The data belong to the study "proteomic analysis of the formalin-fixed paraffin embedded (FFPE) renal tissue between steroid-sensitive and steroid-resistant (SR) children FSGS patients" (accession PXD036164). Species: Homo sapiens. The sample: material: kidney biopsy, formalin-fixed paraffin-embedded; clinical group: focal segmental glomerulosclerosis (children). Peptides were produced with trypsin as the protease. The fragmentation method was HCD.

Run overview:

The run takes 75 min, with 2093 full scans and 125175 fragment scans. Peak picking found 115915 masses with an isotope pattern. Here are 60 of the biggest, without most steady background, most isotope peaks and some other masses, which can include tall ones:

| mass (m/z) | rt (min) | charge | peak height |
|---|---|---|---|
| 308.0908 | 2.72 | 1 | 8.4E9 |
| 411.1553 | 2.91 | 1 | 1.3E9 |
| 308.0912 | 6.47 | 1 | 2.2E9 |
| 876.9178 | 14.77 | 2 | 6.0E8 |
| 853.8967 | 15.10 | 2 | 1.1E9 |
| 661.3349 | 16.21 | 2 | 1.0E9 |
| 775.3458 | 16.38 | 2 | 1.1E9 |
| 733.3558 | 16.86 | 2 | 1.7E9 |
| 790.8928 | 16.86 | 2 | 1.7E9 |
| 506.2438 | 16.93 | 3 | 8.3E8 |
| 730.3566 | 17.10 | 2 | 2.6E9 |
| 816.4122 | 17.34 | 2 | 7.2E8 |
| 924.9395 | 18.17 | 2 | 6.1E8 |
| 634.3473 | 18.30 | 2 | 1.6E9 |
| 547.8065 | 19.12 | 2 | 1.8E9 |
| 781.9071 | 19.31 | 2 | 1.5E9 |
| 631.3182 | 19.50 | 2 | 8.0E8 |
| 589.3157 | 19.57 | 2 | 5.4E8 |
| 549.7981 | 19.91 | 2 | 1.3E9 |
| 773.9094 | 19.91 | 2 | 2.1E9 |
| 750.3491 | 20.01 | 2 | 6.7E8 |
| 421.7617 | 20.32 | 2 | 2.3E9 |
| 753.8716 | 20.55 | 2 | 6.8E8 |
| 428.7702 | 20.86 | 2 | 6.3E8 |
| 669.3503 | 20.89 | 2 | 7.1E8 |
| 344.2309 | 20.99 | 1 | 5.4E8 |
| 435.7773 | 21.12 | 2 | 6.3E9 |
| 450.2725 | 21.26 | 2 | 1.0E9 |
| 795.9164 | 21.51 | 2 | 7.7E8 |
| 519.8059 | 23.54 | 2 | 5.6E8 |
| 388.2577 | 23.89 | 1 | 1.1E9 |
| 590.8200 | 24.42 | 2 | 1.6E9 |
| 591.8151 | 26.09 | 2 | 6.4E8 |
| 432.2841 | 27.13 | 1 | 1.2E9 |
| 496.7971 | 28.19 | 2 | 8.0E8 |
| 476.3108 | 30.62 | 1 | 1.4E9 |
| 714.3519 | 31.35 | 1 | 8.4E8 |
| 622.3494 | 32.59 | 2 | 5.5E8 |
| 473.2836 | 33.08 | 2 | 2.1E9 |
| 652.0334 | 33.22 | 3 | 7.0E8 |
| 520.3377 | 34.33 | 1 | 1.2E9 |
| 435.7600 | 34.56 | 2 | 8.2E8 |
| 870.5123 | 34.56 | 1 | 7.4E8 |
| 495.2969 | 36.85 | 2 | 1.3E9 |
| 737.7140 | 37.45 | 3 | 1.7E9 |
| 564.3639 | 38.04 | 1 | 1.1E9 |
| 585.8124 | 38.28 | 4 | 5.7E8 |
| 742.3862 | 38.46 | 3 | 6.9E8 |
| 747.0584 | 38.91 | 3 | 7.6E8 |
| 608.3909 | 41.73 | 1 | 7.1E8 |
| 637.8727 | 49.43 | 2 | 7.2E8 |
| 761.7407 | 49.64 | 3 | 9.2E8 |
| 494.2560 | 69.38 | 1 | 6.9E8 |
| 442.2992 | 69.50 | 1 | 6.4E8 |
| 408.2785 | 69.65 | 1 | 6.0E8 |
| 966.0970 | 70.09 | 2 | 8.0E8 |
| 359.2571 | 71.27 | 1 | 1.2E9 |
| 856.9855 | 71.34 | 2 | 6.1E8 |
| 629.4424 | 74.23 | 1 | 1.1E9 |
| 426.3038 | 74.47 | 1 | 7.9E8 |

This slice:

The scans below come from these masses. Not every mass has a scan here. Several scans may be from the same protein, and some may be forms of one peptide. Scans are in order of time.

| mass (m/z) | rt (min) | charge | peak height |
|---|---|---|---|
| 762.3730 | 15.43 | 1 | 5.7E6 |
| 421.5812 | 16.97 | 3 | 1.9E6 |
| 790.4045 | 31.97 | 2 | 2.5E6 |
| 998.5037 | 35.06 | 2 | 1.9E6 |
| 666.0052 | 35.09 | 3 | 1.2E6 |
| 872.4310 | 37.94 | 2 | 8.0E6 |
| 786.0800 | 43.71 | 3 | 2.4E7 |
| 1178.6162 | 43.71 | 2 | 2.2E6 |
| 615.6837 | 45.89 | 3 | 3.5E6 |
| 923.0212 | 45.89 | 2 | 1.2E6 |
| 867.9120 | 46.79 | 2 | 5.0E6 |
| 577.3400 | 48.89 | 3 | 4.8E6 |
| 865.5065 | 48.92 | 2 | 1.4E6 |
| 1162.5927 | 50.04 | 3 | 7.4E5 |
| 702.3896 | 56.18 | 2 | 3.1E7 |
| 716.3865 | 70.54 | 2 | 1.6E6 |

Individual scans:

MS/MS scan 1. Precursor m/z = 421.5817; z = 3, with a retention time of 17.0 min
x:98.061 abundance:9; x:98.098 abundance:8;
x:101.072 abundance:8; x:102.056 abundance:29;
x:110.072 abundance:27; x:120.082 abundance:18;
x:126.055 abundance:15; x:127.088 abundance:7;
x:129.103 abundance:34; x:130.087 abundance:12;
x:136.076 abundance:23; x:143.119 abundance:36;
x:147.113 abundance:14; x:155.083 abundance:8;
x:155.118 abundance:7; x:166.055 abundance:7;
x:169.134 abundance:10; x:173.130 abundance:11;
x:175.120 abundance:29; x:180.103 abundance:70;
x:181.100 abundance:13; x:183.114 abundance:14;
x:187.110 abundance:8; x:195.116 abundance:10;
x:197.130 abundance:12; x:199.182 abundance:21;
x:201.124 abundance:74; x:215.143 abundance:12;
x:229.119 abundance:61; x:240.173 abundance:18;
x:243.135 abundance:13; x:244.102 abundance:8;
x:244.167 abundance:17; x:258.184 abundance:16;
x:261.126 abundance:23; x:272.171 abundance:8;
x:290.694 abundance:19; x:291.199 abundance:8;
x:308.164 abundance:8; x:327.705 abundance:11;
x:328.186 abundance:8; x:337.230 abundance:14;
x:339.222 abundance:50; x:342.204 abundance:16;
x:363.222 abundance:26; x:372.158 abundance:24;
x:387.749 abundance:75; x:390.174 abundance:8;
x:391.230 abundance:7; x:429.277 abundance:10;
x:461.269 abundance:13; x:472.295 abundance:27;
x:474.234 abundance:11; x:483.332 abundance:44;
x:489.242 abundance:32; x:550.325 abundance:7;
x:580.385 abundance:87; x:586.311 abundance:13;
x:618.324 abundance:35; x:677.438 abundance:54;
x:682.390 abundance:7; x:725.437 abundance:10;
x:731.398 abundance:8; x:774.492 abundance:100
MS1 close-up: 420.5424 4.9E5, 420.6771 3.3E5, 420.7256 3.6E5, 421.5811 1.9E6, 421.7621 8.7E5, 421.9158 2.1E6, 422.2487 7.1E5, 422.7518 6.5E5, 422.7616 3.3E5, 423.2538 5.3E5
Best match: VEIM[Oxidation]PPPPK[Methyl]PK
Conf.: leaning
Assignments:
ion	m/z
y7	774.492
y5	580.385
y7^2	387.749
a2	201.124
b2	229.119
y6	677.438
y6^2	339.222
y4	483.332
y1-18	129.103
b4	489.242
imm. E	102.056
internal-EIM[Oxidation]-18	372.158
internal-IM[Oxidation]	261.126
y5^2	290.694
internal-PK[Methyl]	240.173
y2	244.167
b3	342.204
y1	147.113
y8^2	461.269
internal-EI	243.135
y1-17	130.087
internal-EIM[Oxidation]	390.174

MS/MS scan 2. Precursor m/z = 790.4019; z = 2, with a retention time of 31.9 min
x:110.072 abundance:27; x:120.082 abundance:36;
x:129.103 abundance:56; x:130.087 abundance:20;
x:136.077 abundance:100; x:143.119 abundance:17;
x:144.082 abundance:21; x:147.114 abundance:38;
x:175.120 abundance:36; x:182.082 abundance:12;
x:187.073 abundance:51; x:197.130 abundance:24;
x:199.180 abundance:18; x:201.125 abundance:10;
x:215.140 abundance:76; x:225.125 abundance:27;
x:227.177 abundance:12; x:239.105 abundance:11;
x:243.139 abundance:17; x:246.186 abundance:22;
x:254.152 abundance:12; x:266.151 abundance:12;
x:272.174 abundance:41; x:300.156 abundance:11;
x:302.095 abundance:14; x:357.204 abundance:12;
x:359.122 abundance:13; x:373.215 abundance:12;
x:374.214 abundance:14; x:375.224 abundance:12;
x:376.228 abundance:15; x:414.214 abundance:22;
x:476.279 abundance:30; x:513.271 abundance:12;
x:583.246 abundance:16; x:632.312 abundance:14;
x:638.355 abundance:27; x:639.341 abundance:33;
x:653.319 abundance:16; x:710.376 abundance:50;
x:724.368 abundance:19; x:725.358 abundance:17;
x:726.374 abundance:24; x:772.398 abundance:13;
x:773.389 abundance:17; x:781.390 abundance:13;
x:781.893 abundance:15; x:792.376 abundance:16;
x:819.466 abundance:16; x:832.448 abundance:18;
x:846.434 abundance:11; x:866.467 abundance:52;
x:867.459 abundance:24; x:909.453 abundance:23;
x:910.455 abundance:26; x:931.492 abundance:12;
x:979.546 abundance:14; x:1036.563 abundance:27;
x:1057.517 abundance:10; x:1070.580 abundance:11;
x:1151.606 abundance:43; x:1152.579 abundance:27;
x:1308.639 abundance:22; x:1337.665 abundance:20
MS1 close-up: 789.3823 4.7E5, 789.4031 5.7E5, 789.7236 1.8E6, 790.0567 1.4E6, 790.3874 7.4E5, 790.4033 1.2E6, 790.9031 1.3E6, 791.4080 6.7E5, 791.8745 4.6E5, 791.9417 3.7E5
Best match: ELGEDGLK[Formyl]AYTEVK
Conf.: fairly confident
Assignments:
ion	m/z
imm. Y	136.077
a2	215.140
y1-18	129.103
y7	866.467
internal-GE	187.073
y6	710.376
y10	1151.606
y1	147.114
y5	639.341
y4	476.279
b2-18	225.125
y9	1036.563
y12	1337.665
y1-17	130.087
b6-18	583.246
precursor-17^2	781.893
y8	979.546
y11-17^2	632.312
precursor-18^2	781.390
internal-GEDG	359.122
y3	375.224
b3	300.156

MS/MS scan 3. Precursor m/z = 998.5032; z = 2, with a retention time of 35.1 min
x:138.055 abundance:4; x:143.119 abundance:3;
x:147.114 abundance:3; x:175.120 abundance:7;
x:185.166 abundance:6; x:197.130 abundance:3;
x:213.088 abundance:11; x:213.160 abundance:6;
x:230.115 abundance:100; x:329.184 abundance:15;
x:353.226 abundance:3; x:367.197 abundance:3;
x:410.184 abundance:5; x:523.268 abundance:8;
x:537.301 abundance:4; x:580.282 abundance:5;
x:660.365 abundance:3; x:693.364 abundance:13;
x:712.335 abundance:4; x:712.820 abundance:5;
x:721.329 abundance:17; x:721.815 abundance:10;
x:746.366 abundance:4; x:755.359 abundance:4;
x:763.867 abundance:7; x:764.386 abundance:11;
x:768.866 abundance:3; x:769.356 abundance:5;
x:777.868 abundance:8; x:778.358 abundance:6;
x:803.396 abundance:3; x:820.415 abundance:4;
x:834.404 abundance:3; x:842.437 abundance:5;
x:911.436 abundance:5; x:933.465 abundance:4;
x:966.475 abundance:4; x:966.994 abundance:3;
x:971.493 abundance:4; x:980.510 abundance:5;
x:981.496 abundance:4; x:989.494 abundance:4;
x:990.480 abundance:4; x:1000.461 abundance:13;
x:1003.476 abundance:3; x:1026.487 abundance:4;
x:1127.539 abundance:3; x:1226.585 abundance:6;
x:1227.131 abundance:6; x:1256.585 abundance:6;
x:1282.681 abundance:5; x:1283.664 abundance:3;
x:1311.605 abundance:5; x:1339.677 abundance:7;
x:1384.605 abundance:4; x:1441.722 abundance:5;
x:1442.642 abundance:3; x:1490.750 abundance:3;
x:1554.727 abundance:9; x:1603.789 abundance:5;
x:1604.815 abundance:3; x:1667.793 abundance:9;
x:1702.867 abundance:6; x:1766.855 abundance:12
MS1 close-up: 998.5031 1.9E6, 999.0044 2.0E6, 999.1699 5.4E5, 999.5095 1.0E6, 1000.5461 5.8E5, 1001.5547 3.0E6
Best match: ASHNIGIAM[Oxidation]DTEQGLIVPN
Conf.: confident
Assignments:
ion	m/z
y2	230.115
b14^2	721.329
y3	329.184
b7	693.364
b17	1766.855
y2-17	213.088
b15	1554.727
b16	1667.793
b5	523.268
b15^2	777.868
internal-IV	213.160
internal-IV-28	185.166
b6	580.282
b14-17^2	712.820
b15-17^2	769.356
b9	911.436
b4	410.184
b10	1026.487
b13	1384.605
precursor-18^2	989.494
b15-18^2	768.866
internal-VP	197.130
b16^2	834.404

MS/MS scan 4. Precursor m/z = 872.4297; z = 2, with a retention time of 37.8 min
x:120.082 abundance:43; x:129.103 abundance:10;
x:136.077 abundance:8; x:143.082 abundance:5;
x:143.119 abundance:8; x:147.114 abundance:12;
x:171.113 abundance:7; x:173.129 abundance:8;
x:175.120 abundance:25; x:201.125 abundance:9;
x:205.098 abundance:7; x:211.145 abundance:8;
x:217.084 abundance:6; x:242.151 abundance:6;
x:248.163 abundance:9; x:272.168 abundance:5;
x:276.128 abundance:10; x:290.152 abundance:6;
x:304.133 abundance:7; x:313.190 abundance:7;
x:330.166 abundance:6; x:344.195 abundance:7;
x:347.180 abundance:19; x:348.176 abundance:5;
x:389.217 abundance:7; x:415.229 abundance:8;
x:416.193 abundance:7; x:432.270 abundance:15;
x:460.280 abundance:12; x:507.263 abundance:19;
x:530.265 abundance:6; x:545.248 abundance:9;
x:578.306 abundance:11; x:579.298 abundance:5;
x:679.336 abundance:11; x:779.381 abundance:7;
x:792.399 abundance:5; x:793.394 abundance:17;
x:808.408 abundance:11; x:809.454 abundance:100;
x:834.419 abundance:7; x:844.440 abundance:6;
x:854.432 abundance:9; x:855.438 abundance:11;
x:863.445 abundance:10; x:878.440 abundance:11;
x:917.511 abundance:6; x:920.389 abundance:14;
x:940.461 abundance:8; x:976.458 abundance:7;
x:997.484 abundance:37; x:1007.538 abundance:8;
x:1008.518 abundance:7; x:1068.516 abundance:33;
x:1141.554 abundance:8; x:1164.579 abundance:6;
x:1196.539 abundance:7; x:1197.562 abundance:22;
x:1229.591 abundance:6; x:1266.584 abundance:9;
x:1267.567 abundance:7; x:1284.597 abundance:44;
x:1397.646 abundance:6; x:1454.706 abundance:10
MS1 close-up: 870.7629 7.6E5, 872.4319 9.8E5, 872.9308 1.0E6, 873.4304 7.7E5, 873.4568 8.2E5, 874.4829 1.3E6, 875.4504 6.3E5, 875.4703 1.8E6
Best match: AAFGLSEAGFNTAC[Carbamidomethyl]VTK
Conf.: confident
Assignments:
ion	m/z
y12	1284.597
imm. F	120.082
y9	997.484
y10	1068.516
y11	1197.562
y4	507.263
y7	793.394
y1	147.114
y5	578.306
y14	1454.706
y1-18	129.103
y2	248.163
y12-18	1266.584
y8	940.461
y12-17	1267.567
internal-AFGL	389.217
b3	290.152
internal-LSE	330.166
b2	143.082

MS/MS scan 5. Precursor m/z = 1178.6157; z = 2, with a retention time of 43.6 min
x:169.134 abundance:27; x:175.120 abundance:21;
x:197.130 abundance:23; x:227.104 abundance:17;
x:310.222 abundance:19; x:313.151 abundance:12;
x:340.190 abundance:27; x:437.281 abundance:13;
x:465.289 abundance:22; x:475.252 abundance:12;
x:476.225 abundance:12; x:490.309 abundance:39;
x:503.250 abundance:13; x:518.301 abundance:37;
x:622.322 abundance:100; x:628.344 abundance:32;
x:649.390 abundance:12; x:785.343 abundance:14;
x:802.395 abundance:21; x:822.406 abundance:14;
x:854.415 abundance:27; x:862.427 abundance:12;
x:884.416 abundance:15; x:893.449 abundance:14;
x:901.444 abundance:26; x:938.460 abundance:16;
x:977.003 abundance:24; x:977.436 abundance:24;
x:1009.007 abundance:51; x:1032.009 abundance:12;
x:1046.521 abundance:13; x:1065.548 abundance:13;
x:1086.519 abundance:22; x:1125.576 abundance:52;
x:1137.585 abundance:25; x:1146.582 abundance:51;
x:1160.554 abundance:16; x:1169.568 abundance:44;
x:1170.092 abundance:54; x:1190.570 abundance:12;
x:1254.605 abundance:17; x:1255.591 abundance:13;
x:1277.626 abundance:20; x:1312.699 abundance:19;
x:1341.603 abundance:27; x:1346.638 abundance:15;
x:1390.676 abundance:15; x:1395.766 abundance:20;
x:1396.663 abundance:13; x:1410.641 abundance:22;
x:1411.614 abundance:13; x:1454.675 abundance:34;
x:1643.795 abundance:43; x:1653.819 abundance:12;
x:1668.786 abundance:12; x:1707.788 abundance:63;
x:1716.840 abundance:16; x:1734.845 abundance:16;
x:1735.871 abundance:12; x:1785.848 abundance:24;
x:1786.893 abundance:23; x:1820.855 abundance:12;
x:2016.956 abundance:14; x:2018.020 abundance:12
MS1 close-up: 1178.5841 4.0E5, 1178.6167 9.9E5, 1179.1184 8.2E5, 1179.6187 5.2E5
Best match: EPIPVLPTVHYNM[Oxidation]GGIPTNYK
Conf.: fairly confident
Assignments:
ion	m/z
y5	622.322
y15	1707.788
precursor-17^2	1170.092
y18^2	1009.007
b5-18	518.301
y15^2	854.415
b3	340.190
y12	1410.641
b15-18^2	802.395
b2	227.104
y12-64	1346.638
y15-64^2	822.406
y10-64	1046.521
y11-18	1255.591
y19^2	1065.548
b6	649.390
internal-PTN	313.151

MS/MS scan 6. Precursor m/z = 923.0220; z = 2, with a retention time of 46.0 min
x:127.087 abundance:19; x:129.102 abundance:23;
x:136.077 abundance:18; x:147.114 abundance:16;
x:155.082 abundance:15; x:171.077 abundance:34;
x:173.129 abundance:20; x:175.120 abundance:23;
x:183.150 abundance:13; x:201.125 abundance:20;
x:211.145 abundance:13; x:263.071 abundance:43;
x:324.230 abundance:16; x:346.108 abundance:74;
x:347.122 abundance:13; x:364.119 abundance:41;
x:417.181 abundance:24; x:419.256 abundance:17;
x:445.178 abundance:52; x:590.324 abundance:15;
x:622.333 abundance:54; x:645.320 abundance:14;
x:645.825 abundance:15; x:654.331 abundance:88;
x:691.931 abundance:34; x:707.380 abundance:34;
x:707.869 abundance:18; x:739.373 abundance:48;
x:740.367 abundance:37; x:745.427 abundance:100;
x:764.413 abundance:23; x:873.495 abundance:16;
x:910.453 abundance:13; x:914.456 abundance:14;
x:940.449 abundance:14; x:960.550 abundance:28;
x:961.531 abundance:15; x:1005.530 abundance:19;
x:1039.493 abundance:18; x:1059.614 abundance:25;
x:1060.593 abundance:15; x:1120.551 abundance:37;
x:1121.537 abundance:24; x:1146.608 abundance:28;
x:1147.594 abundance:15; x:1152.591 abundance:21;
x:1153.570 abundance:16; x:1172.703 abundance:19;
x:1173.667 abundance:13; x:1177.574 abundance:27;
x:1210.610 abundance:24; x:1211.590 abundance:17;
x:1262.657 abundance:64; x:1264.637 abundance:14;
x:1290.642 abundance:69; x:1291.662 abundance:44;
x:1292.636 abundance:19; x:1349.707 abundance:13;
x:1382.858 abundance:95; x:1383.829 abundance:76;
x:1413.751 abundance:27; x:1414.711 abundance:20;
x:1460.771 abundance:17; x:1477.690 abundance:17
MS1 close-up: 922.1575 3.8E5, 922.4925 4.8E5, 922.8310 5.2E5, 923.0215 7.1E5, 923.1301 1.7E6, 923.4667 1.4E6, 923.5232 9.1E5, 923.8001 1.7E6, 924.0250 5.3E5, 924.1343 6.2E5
Best match: DM[Oxidation]TVPILVSKPPVFTGK
Conf.: confident
Assignments:
ion	m/z
y7	745.427
y13	1382.858
b3-18	346.108
b4-18	445.178
b2	263.071
b3	364.119
y13^2	691.931
y9	960.550
y10	1059.614
y1-18	129.102
y11	1172.703
internal-PIL	324.230
y1	147.114
b11-18^2	590.324

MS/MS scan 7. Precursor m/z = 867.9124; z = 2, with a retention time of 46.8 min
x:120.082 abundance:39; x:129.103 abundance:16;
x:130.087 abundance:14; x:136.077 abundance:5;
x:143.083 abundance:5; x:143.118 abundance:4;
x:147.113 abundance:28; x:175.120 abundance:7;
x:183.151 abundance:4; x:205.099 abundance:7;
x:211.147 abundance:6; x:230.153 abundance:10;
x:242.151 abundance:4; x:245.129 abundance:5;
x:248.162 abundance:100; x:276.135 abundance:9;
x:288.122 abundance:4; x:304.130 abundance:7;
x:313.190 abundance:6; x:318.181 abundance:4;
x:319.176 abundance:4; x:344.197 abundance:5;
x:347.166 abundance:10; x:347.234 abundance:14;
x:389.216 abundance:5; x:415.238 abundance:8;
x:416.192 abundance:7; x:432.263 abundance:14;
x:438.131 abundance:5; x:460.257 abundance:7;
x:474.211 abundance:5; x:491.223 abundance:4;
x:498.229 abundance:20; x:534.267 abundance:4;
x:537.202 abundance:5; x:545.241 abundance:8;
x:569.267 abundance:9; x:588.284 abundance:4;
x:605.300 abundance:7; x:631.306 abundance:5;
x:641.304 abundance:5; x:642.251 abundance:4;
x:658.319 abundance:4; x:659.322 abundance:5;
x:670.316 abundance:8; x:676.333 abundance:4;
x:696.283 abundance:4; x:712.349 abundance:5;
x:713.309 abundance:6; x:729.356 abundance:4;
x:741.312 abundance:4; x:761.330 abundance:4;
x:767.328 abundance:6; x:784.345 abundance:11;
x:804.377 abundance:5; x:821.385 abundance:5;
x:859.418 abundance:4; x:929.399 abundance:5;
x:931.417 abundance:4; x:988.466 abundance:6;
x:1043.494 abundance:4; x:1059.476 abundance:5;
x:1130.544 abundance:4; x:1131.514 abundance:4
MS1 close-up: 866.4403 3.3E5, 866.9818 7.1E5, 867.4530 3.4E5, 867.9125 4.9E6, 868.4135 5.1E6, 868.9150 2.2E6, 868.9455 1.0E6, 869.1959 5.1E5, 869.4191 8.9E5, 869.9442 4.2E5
Against scan 4, the neutral mass is about 9.03 Da lighter. Shared peaks include that scan's b2, y1 and y2. Moved by the same mass: scan 4's y4 to 498.229, y5 to 569.267, y7 to 784.345, y8 to 931.417, y10 to 1059.476.
Best match: AAFGLSEAGFNTAC[Trioxidation]VTK
Conf.: fairly confident
Assignments:
ion	m/z
y2	248.162
imm. F	120.082
y1	147.113
y4	498.229
y1-18	129.103
y1-17	130.087
a5	432.263
y3	347.234
y7	784.345
b4	347.166
y2-18	230.153
internal-AFG	276.135
y5	569.267
y6	670.316
b5	460.257
internal-FG	205.099
y7-17	767.328
b9	804.377
y10	1059.476
b2	143.083
internal-NTAC[Trioxidation]	438.131
b7-18	658.319
a4	319.176
y8	931.417
b7	676.333
b8-18	729.356
internal-SEA	288.122
internal-FGL	318.181

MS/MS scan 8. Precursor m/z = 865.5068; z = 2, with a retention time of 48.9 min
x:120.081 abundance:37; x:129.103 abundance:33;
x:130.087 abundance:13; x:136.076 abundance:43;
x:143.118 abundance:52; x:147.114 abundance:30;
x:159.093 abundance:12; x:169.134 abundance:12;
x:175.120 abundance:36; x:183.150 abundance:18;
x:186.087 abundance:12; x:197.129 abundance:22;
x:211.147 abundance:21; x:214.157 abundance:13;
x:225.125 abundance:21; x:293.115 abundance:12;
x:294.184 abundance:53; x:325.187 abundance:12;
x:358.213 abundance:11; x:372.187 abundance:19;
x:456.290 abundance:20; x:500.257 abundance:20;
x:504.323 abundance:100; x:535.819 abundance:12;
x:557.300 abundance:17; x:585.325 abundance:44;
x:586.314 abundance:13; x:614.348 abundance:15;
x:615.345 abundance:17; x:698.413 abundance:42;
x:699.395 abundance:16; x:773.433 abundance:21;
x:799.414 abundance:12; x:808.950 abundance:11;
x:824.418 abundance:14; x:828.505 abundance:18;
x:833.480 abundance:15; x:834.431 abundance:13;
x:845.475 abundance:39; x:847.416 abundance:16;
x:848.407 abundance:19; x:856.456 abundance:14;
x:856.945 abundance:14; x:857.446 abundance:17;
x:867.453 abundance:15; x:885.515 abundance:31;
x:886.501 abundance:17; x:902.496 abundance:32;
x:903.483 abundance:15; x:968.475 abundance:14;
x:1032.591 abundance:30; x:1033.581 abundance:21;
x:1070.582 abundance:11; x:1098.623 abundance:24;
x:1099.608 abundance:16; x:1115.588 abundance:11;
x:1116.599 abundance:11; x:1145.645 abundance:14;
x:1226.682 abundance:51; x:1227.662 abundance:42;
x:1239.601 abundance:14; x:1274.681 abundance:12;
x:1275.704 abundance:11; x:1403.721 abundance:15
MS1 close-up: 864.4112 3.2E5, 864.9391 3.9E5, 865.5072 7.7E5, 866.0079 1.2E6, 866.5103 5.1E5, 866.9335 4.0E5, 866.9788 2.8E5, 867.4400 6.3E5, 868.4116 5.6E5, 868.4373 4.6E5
Best match: IAK[Methyl]EEIFGPVQPLFK
Conf.: leaning
Runners-up: IAKE[Methyl]EIFGPVQPLFK [doubtful]
Assignments (best match):
ion	m/z
y4	504.323
y2	294.184
b11	1226.682
b5	585.325
b6	698.413
b7	845.475
imm. F	120.081
y1-18	129.103
b8	902.496
y8	885.515
y9	1032.591
y1	147.114
b10	1098.623
internal-PV	197.129
internal-PL	211.147
y13^2	773.433
b4	456.290
internal-PL-28	183.150
y7	828.505
y5-17	615.345
internal-AK[Methyl]	214.157
y1-17	130.087
internal-PV-28	169.134
internal-PVQ	325.187
y14^2	808.950
internal-PLF	358.213

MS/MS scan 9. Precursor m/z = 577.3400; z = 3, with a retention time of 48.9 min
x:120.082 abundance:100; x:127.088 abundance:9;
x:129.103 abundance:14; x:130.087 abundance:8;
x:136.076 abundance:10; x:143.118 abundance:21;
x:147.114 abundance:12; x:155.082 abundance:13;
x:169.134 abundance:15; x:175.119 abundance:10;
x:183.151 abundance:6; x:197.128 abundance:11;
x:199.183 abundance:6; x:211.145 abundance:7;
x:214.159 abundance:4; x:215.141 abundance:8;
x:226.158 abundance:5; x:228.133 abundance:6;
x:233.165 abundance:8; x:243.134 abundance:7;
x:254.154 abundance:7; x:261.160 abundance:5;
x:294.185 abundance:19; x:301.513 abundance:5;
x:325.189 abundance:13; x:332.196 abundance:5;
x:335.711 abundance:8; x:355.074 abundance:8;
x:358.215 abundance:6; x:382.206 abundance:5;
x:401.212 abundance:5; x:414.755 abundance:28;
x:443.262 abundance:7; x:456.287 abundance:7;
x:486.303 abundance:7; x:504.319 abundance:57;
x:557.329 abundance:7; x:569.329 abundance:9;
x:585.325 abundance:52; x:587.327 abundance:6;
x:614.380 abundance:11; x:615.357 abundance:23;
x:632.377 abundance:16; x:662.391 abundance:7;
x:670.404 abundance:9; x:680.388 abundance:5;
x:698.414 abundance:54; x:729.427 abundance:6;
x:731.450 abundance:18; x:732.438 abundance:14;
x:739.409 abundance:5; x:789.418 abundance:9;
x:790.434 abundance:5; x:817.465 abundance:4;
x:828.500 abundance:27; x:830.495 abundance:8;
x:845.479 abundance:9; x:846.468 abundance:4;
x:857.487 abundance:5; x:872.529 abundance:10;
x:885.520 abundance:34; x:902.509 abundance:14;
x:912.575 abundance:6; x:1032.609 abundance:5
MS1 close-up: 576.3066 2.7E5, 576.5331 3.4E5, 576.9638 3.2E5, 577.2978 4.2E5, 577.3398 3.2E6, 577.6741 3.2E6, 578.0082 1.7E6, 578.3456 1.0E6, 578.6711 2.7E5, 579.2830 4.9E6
Best match: IAK[Methyl]EEIFGPVQPLFK
Conf.: tentative
Runners-up: IAKE[Methyl]EIFGPVQPLFK [doubtful]
Assignments (best match):
ion	m/z
imm. F	120.082
y4	504.319
b6	698.414
b5	585.325
y8	885.520
y7^2	414.755
y7	828.500
y5-17	615.357
y2	294.185
y6	731.450
y5	632.377
internal-PV-28	169.134
b8	902.509
y1-18	129.103
internal-GP	155.082
internal-PVQ	325.189
y1	147.114
internal-PV	197.128
internal-GP-28	127.088
b7	845.479
y1-17	130.087
internal-IF-28	233.165
internal-EI-28	215.141
a5	557.329
internal-PL	211.145
internal-EI	243.134
b4	456.287
y8^2	443.262
internal-PLF	358.215
internal-PL-28	183.151
b6-18	680.388
internal-IF	261.160

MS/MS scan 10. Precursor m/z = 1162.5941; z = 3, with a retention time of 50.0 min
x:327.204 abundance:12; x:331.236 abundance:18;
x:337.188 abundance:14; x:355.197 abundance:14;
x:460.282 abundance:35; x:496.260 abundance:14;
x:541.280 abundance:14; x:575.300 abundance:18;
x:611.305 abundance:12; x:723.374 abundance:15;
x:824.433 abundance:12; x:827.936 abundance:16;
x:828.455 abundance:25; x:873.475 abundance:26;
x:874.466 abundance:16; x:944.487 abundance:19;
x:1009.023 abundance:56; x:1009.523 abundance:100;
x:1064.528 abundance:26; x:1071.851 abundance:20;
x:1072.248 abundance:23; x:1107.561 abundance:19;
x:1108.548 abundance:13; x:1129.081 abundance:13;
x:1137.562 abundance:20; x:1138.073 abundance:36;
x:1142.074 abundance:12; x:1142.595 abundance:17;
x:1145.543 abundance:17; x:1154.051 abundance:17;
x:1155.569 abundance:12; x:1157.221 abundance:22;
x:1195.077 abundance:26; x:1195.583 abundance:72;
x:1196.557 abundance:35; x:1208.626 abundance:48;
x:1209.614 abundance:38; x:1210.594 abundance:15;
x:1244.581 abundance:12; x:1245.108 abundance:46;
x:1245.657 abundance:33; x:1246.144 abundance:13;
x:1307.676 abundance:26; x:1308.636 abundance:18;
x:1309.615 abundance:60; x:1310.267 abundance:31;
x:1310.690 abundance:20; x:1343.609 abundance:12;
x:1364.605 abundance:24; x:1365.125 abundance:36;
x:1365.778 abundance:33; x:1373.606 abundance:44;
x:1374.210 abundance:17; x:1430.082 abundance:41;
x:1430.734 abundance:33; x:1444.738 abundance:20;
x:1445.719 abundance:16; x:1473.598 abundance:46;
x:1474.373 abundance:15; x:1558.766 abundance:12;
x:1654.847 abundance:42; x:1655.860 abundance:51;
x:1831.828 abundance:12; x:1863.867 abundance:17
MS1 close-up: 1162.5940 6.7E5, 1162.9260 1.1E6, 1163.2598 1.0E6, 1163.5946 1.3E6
Best match: WSGPLSLQEVDEQPQHPLHVTYAGAAVDE[Methyl]LGK
Conf.: doubtful
Runners-up: WSGPLSLQEVDEQPQHPLHVTYAGAAVDELGK[Methyl] [doubtful]; WSGPLSLQEVDEQPQHPLHVTYAGAAVD[Methyl]ELGK [doubtful]
Assignments (best match):
ion	m/z
y19^2+i	1009.523
b11-17	1195.583
y19^2	1009.023
y16+i	1655.860
y12	1208.626
y16	1654.847
y21^2+i	1138.073
y4	460.282
y9	873.475
y22^2	1195.077
y20-17^2	1064.528
y13	1307.676
y14	1444.738
y21^2	1137.562
y10	944.487
y11	1107.561
y5	575.300
y16^2	827.936
b7-18	723.374
internal-SGPL	355.197
b5	541.280
y21-17^2	1129.081
b16	1831.828

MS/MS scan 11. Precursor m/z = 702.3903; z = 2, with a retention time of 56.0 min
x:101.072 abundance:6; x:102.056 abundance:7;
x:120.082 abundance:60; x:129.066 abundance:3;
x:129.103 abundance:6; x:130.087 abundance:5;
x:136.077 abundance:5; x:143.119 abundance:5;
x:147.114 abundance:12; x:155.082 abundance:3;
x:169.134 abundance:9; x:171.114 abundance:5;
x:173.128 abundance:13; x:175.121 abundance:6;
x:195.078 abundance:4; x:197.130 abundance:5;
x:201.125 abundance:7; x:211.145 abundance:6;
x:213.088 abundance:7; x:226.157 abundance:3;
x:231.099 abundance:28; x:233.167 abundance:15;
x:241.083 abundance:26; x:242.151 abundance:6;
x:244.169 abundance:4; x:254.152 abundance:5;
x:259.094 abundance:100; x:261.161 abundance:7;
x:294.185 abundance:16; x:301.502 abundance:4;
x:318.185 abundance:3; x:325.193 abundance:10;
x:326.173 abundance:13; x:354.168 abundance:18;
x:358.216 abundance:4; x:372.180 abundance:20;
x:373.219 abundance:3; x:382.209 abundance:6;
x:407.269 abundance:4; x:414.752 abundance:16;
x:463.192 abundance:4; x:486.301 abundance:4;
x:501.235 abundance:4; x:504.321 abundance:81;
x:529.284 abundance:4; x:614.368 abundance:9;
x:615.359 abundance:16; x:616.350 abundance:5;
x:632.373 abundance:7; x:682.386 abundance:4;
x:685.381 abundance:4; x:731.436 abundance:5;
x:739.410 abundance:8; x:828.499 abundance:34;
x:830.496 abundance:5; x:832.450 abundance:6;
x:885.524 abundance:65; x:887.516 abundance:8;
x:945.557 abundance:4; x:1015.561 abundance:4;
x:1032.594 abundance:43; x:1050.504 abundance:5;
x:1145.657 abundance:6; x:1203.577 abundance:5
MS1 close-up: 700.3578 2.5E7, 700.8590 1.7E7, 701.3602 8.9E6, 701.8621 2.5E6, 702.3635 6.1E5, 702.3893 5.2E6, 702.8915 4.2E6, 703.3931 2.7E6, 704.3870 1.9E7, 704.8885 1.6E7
Best match: EEIFGPVQPLFK
Conf.: confident
Assignments:
ion	m/z
b2	259.094
y4	504.321
y8	885.524
imm. F	120.082
y9	1032.594
y7	828.499
a2	231.099
b2-18	241.083
b3	372.180
b3-18	354.168
y2	294.185
y5-17	615.359
y7^2	414.752
internal-IF-28	233.167
y1	147.114
internal-PV-28	169.134
internal-IF	261.161
y5	632.373
a1	102.056
y1-18	129.103
imm. Q	101.072
internal-PL	211.145
y10	1145.657
internal-GPVQ	382.209
internal-PV	197.130
y1-17	130.087
y6	731.436
internal-GPV	254.152
internal-PLF	358.216
y3	407.269
b4-18	501.235
y9-17	1015.561
internal-GP	155.082
internal-IFG	318.185

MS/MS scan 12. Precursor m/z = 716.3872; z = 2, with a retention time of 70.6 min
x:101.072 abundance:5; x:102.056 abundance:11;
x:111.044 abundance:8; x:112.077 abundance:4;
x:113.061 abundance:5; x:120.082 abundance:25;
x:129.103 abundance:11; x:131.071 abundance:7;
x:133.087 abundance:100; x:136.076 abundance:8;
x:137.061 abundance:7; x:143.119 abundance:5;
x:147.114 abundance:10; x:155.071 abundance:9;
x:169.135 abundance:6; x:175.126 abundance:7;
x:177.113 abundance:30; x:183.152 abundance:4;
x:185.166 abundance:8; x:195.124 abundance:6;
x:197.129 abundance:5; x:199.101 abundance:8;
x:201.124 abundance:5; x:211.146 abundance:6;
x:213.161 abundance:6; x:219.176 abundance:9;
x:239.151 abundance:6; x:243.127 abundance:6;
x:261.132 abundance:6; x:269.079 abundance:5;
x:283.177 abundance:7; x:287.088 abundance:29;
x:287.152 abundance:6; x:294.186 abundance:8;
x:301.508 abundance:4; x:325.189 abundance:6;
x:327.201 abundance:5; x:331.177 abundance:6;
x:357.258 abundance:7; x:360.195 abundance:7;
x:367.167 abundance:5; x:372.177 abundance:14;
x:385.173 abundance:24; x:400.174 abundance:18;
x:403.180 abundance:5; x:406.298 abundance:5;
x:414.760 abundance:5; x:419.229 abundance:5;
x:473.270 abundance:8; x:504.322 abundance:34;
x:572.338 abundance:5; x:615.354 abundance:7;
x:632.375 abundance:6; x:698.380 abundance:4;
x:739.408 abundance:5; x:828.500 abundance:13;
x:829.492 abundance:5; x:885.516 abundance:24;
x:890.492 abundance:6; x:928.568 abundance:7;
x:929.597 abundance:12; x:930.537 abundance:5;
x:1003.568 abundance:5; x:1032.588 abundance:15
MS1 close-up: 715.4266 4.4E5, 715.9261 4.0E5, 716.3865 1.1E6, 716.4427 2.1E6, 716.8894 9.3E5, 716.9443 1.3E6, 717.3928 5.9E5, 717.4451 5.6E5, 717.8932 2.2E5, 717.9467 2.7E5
Relative to scan 11, the neutral mass is about 27.99 Da heavier. The peaks in common include that scan's y1, y2, y4, y5, y7, y7^2, y8 and y9. Moved by the same mass: that scan's b2 to 287.088, b3 to 400.174.
Best match: [Formyl]-EEIFGPVQPLFK
Conf.: fairly confident
Assignments:
ion	m/z
y4	504.322
b2	287.088
imm. F	120.082
y8	885.516
b3	400.174
y9	1032.588
a3	372.177
y7	828.500
imm. E	102.056
y1-18	129.103
y1	147.114
y2	294.186
y5-17	615.354
internal-PVQ	325.189
y5	632.375
imm. Q	101.072
y7^2	414.760
b2-18	269.079

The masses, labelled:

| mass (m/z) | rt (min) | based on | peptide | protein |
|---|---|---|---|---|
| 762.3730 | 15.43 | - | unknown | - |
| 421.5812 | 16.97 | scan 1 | VEIM[Oxidation]PPPPK[Methyl]PK (uncertain) | DBT, if the peptide is right |
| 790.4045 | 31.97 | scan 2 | ELGEDGLK[Formyl]AYTEVK | ALDH1B1 |
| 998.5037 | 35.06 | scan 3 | ASHNIGIAM[Oxidation]DTEQGLIVPN | DBT |
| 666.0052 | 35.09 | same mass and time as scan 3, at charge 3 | ASHNIGIAM[Oxidation]DTEQGLIVPN | DBT |
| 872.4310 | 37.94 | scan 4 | AAFGLSEAGFNTAC[Carbamidomethyl]VTK | SDHA |
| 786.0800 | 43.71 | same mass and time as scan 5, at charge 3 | EPIPVLPTVHYNM[Oxidation]GGIPTNYK | SDHA |
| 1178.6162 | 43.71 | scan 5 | EPIPVLPTVHYNM[Oxidation]GGIPTNYK | SDHA |
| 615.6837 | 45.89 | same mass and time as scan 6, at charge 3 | DM[Oxidation]TVPILVSKPPVFTGK | DBT |
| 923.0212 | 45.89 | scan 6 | DM[Oxidation]TVPILVSKPPVFTGK | DBT |
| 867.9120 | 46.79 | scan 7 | AAFGLSEAGFNTAC[Trioxidation]VTK | SDHA |
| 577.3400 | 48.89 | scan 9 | IAK[Methyl]EEIFGPVQPLFK (uncertain) | ALDH1B1, if the peptide is right |
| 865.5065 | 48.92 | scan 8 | IAK[Methyl]EEIFGPVQPLFK (site uncertain) | ALDH1B1 |
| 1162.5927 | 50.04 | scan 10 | WSGPLSLQEVDEQPQHPLHVTYAGAAVDE[Methyl]LGK (only a guess) | PEBP1, if the peptide is right |
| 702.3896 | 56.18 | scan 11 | EEIFGPVQPLFK | ALDH1B1 |
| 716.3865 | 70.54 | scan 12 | [Formyl]-EEIFGPVQPLFK | ALDH1B1 |

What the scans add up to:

- Scans 2, 8, 11 and 12: 3 peptides of Aldehyde dehydrogenase X, mitochondrial (ALDH1B1, P30837). These scans cover residues 412-426 and 493-506 of its 517 residues. Scan 9 may belong here too.
- Scans 3 and 6: 2 peptides of Lipoamide acyltransferase component of branched-chain alpha-keto acid dehydrogenase complex, mitochondrial (DBT, P11182). These scans cover residues 234-250 and 340-358 of its 482 residues. Scan 1 may belong here too.
- Scans 4, 5 and 7: 2 peptides of Succinate dehydrogenase [ubiquinone] flavoprotein subunit, mitochondrial (SDHA, P31040). These scans cover residues 76-92 and 398-418 of its 664 residues.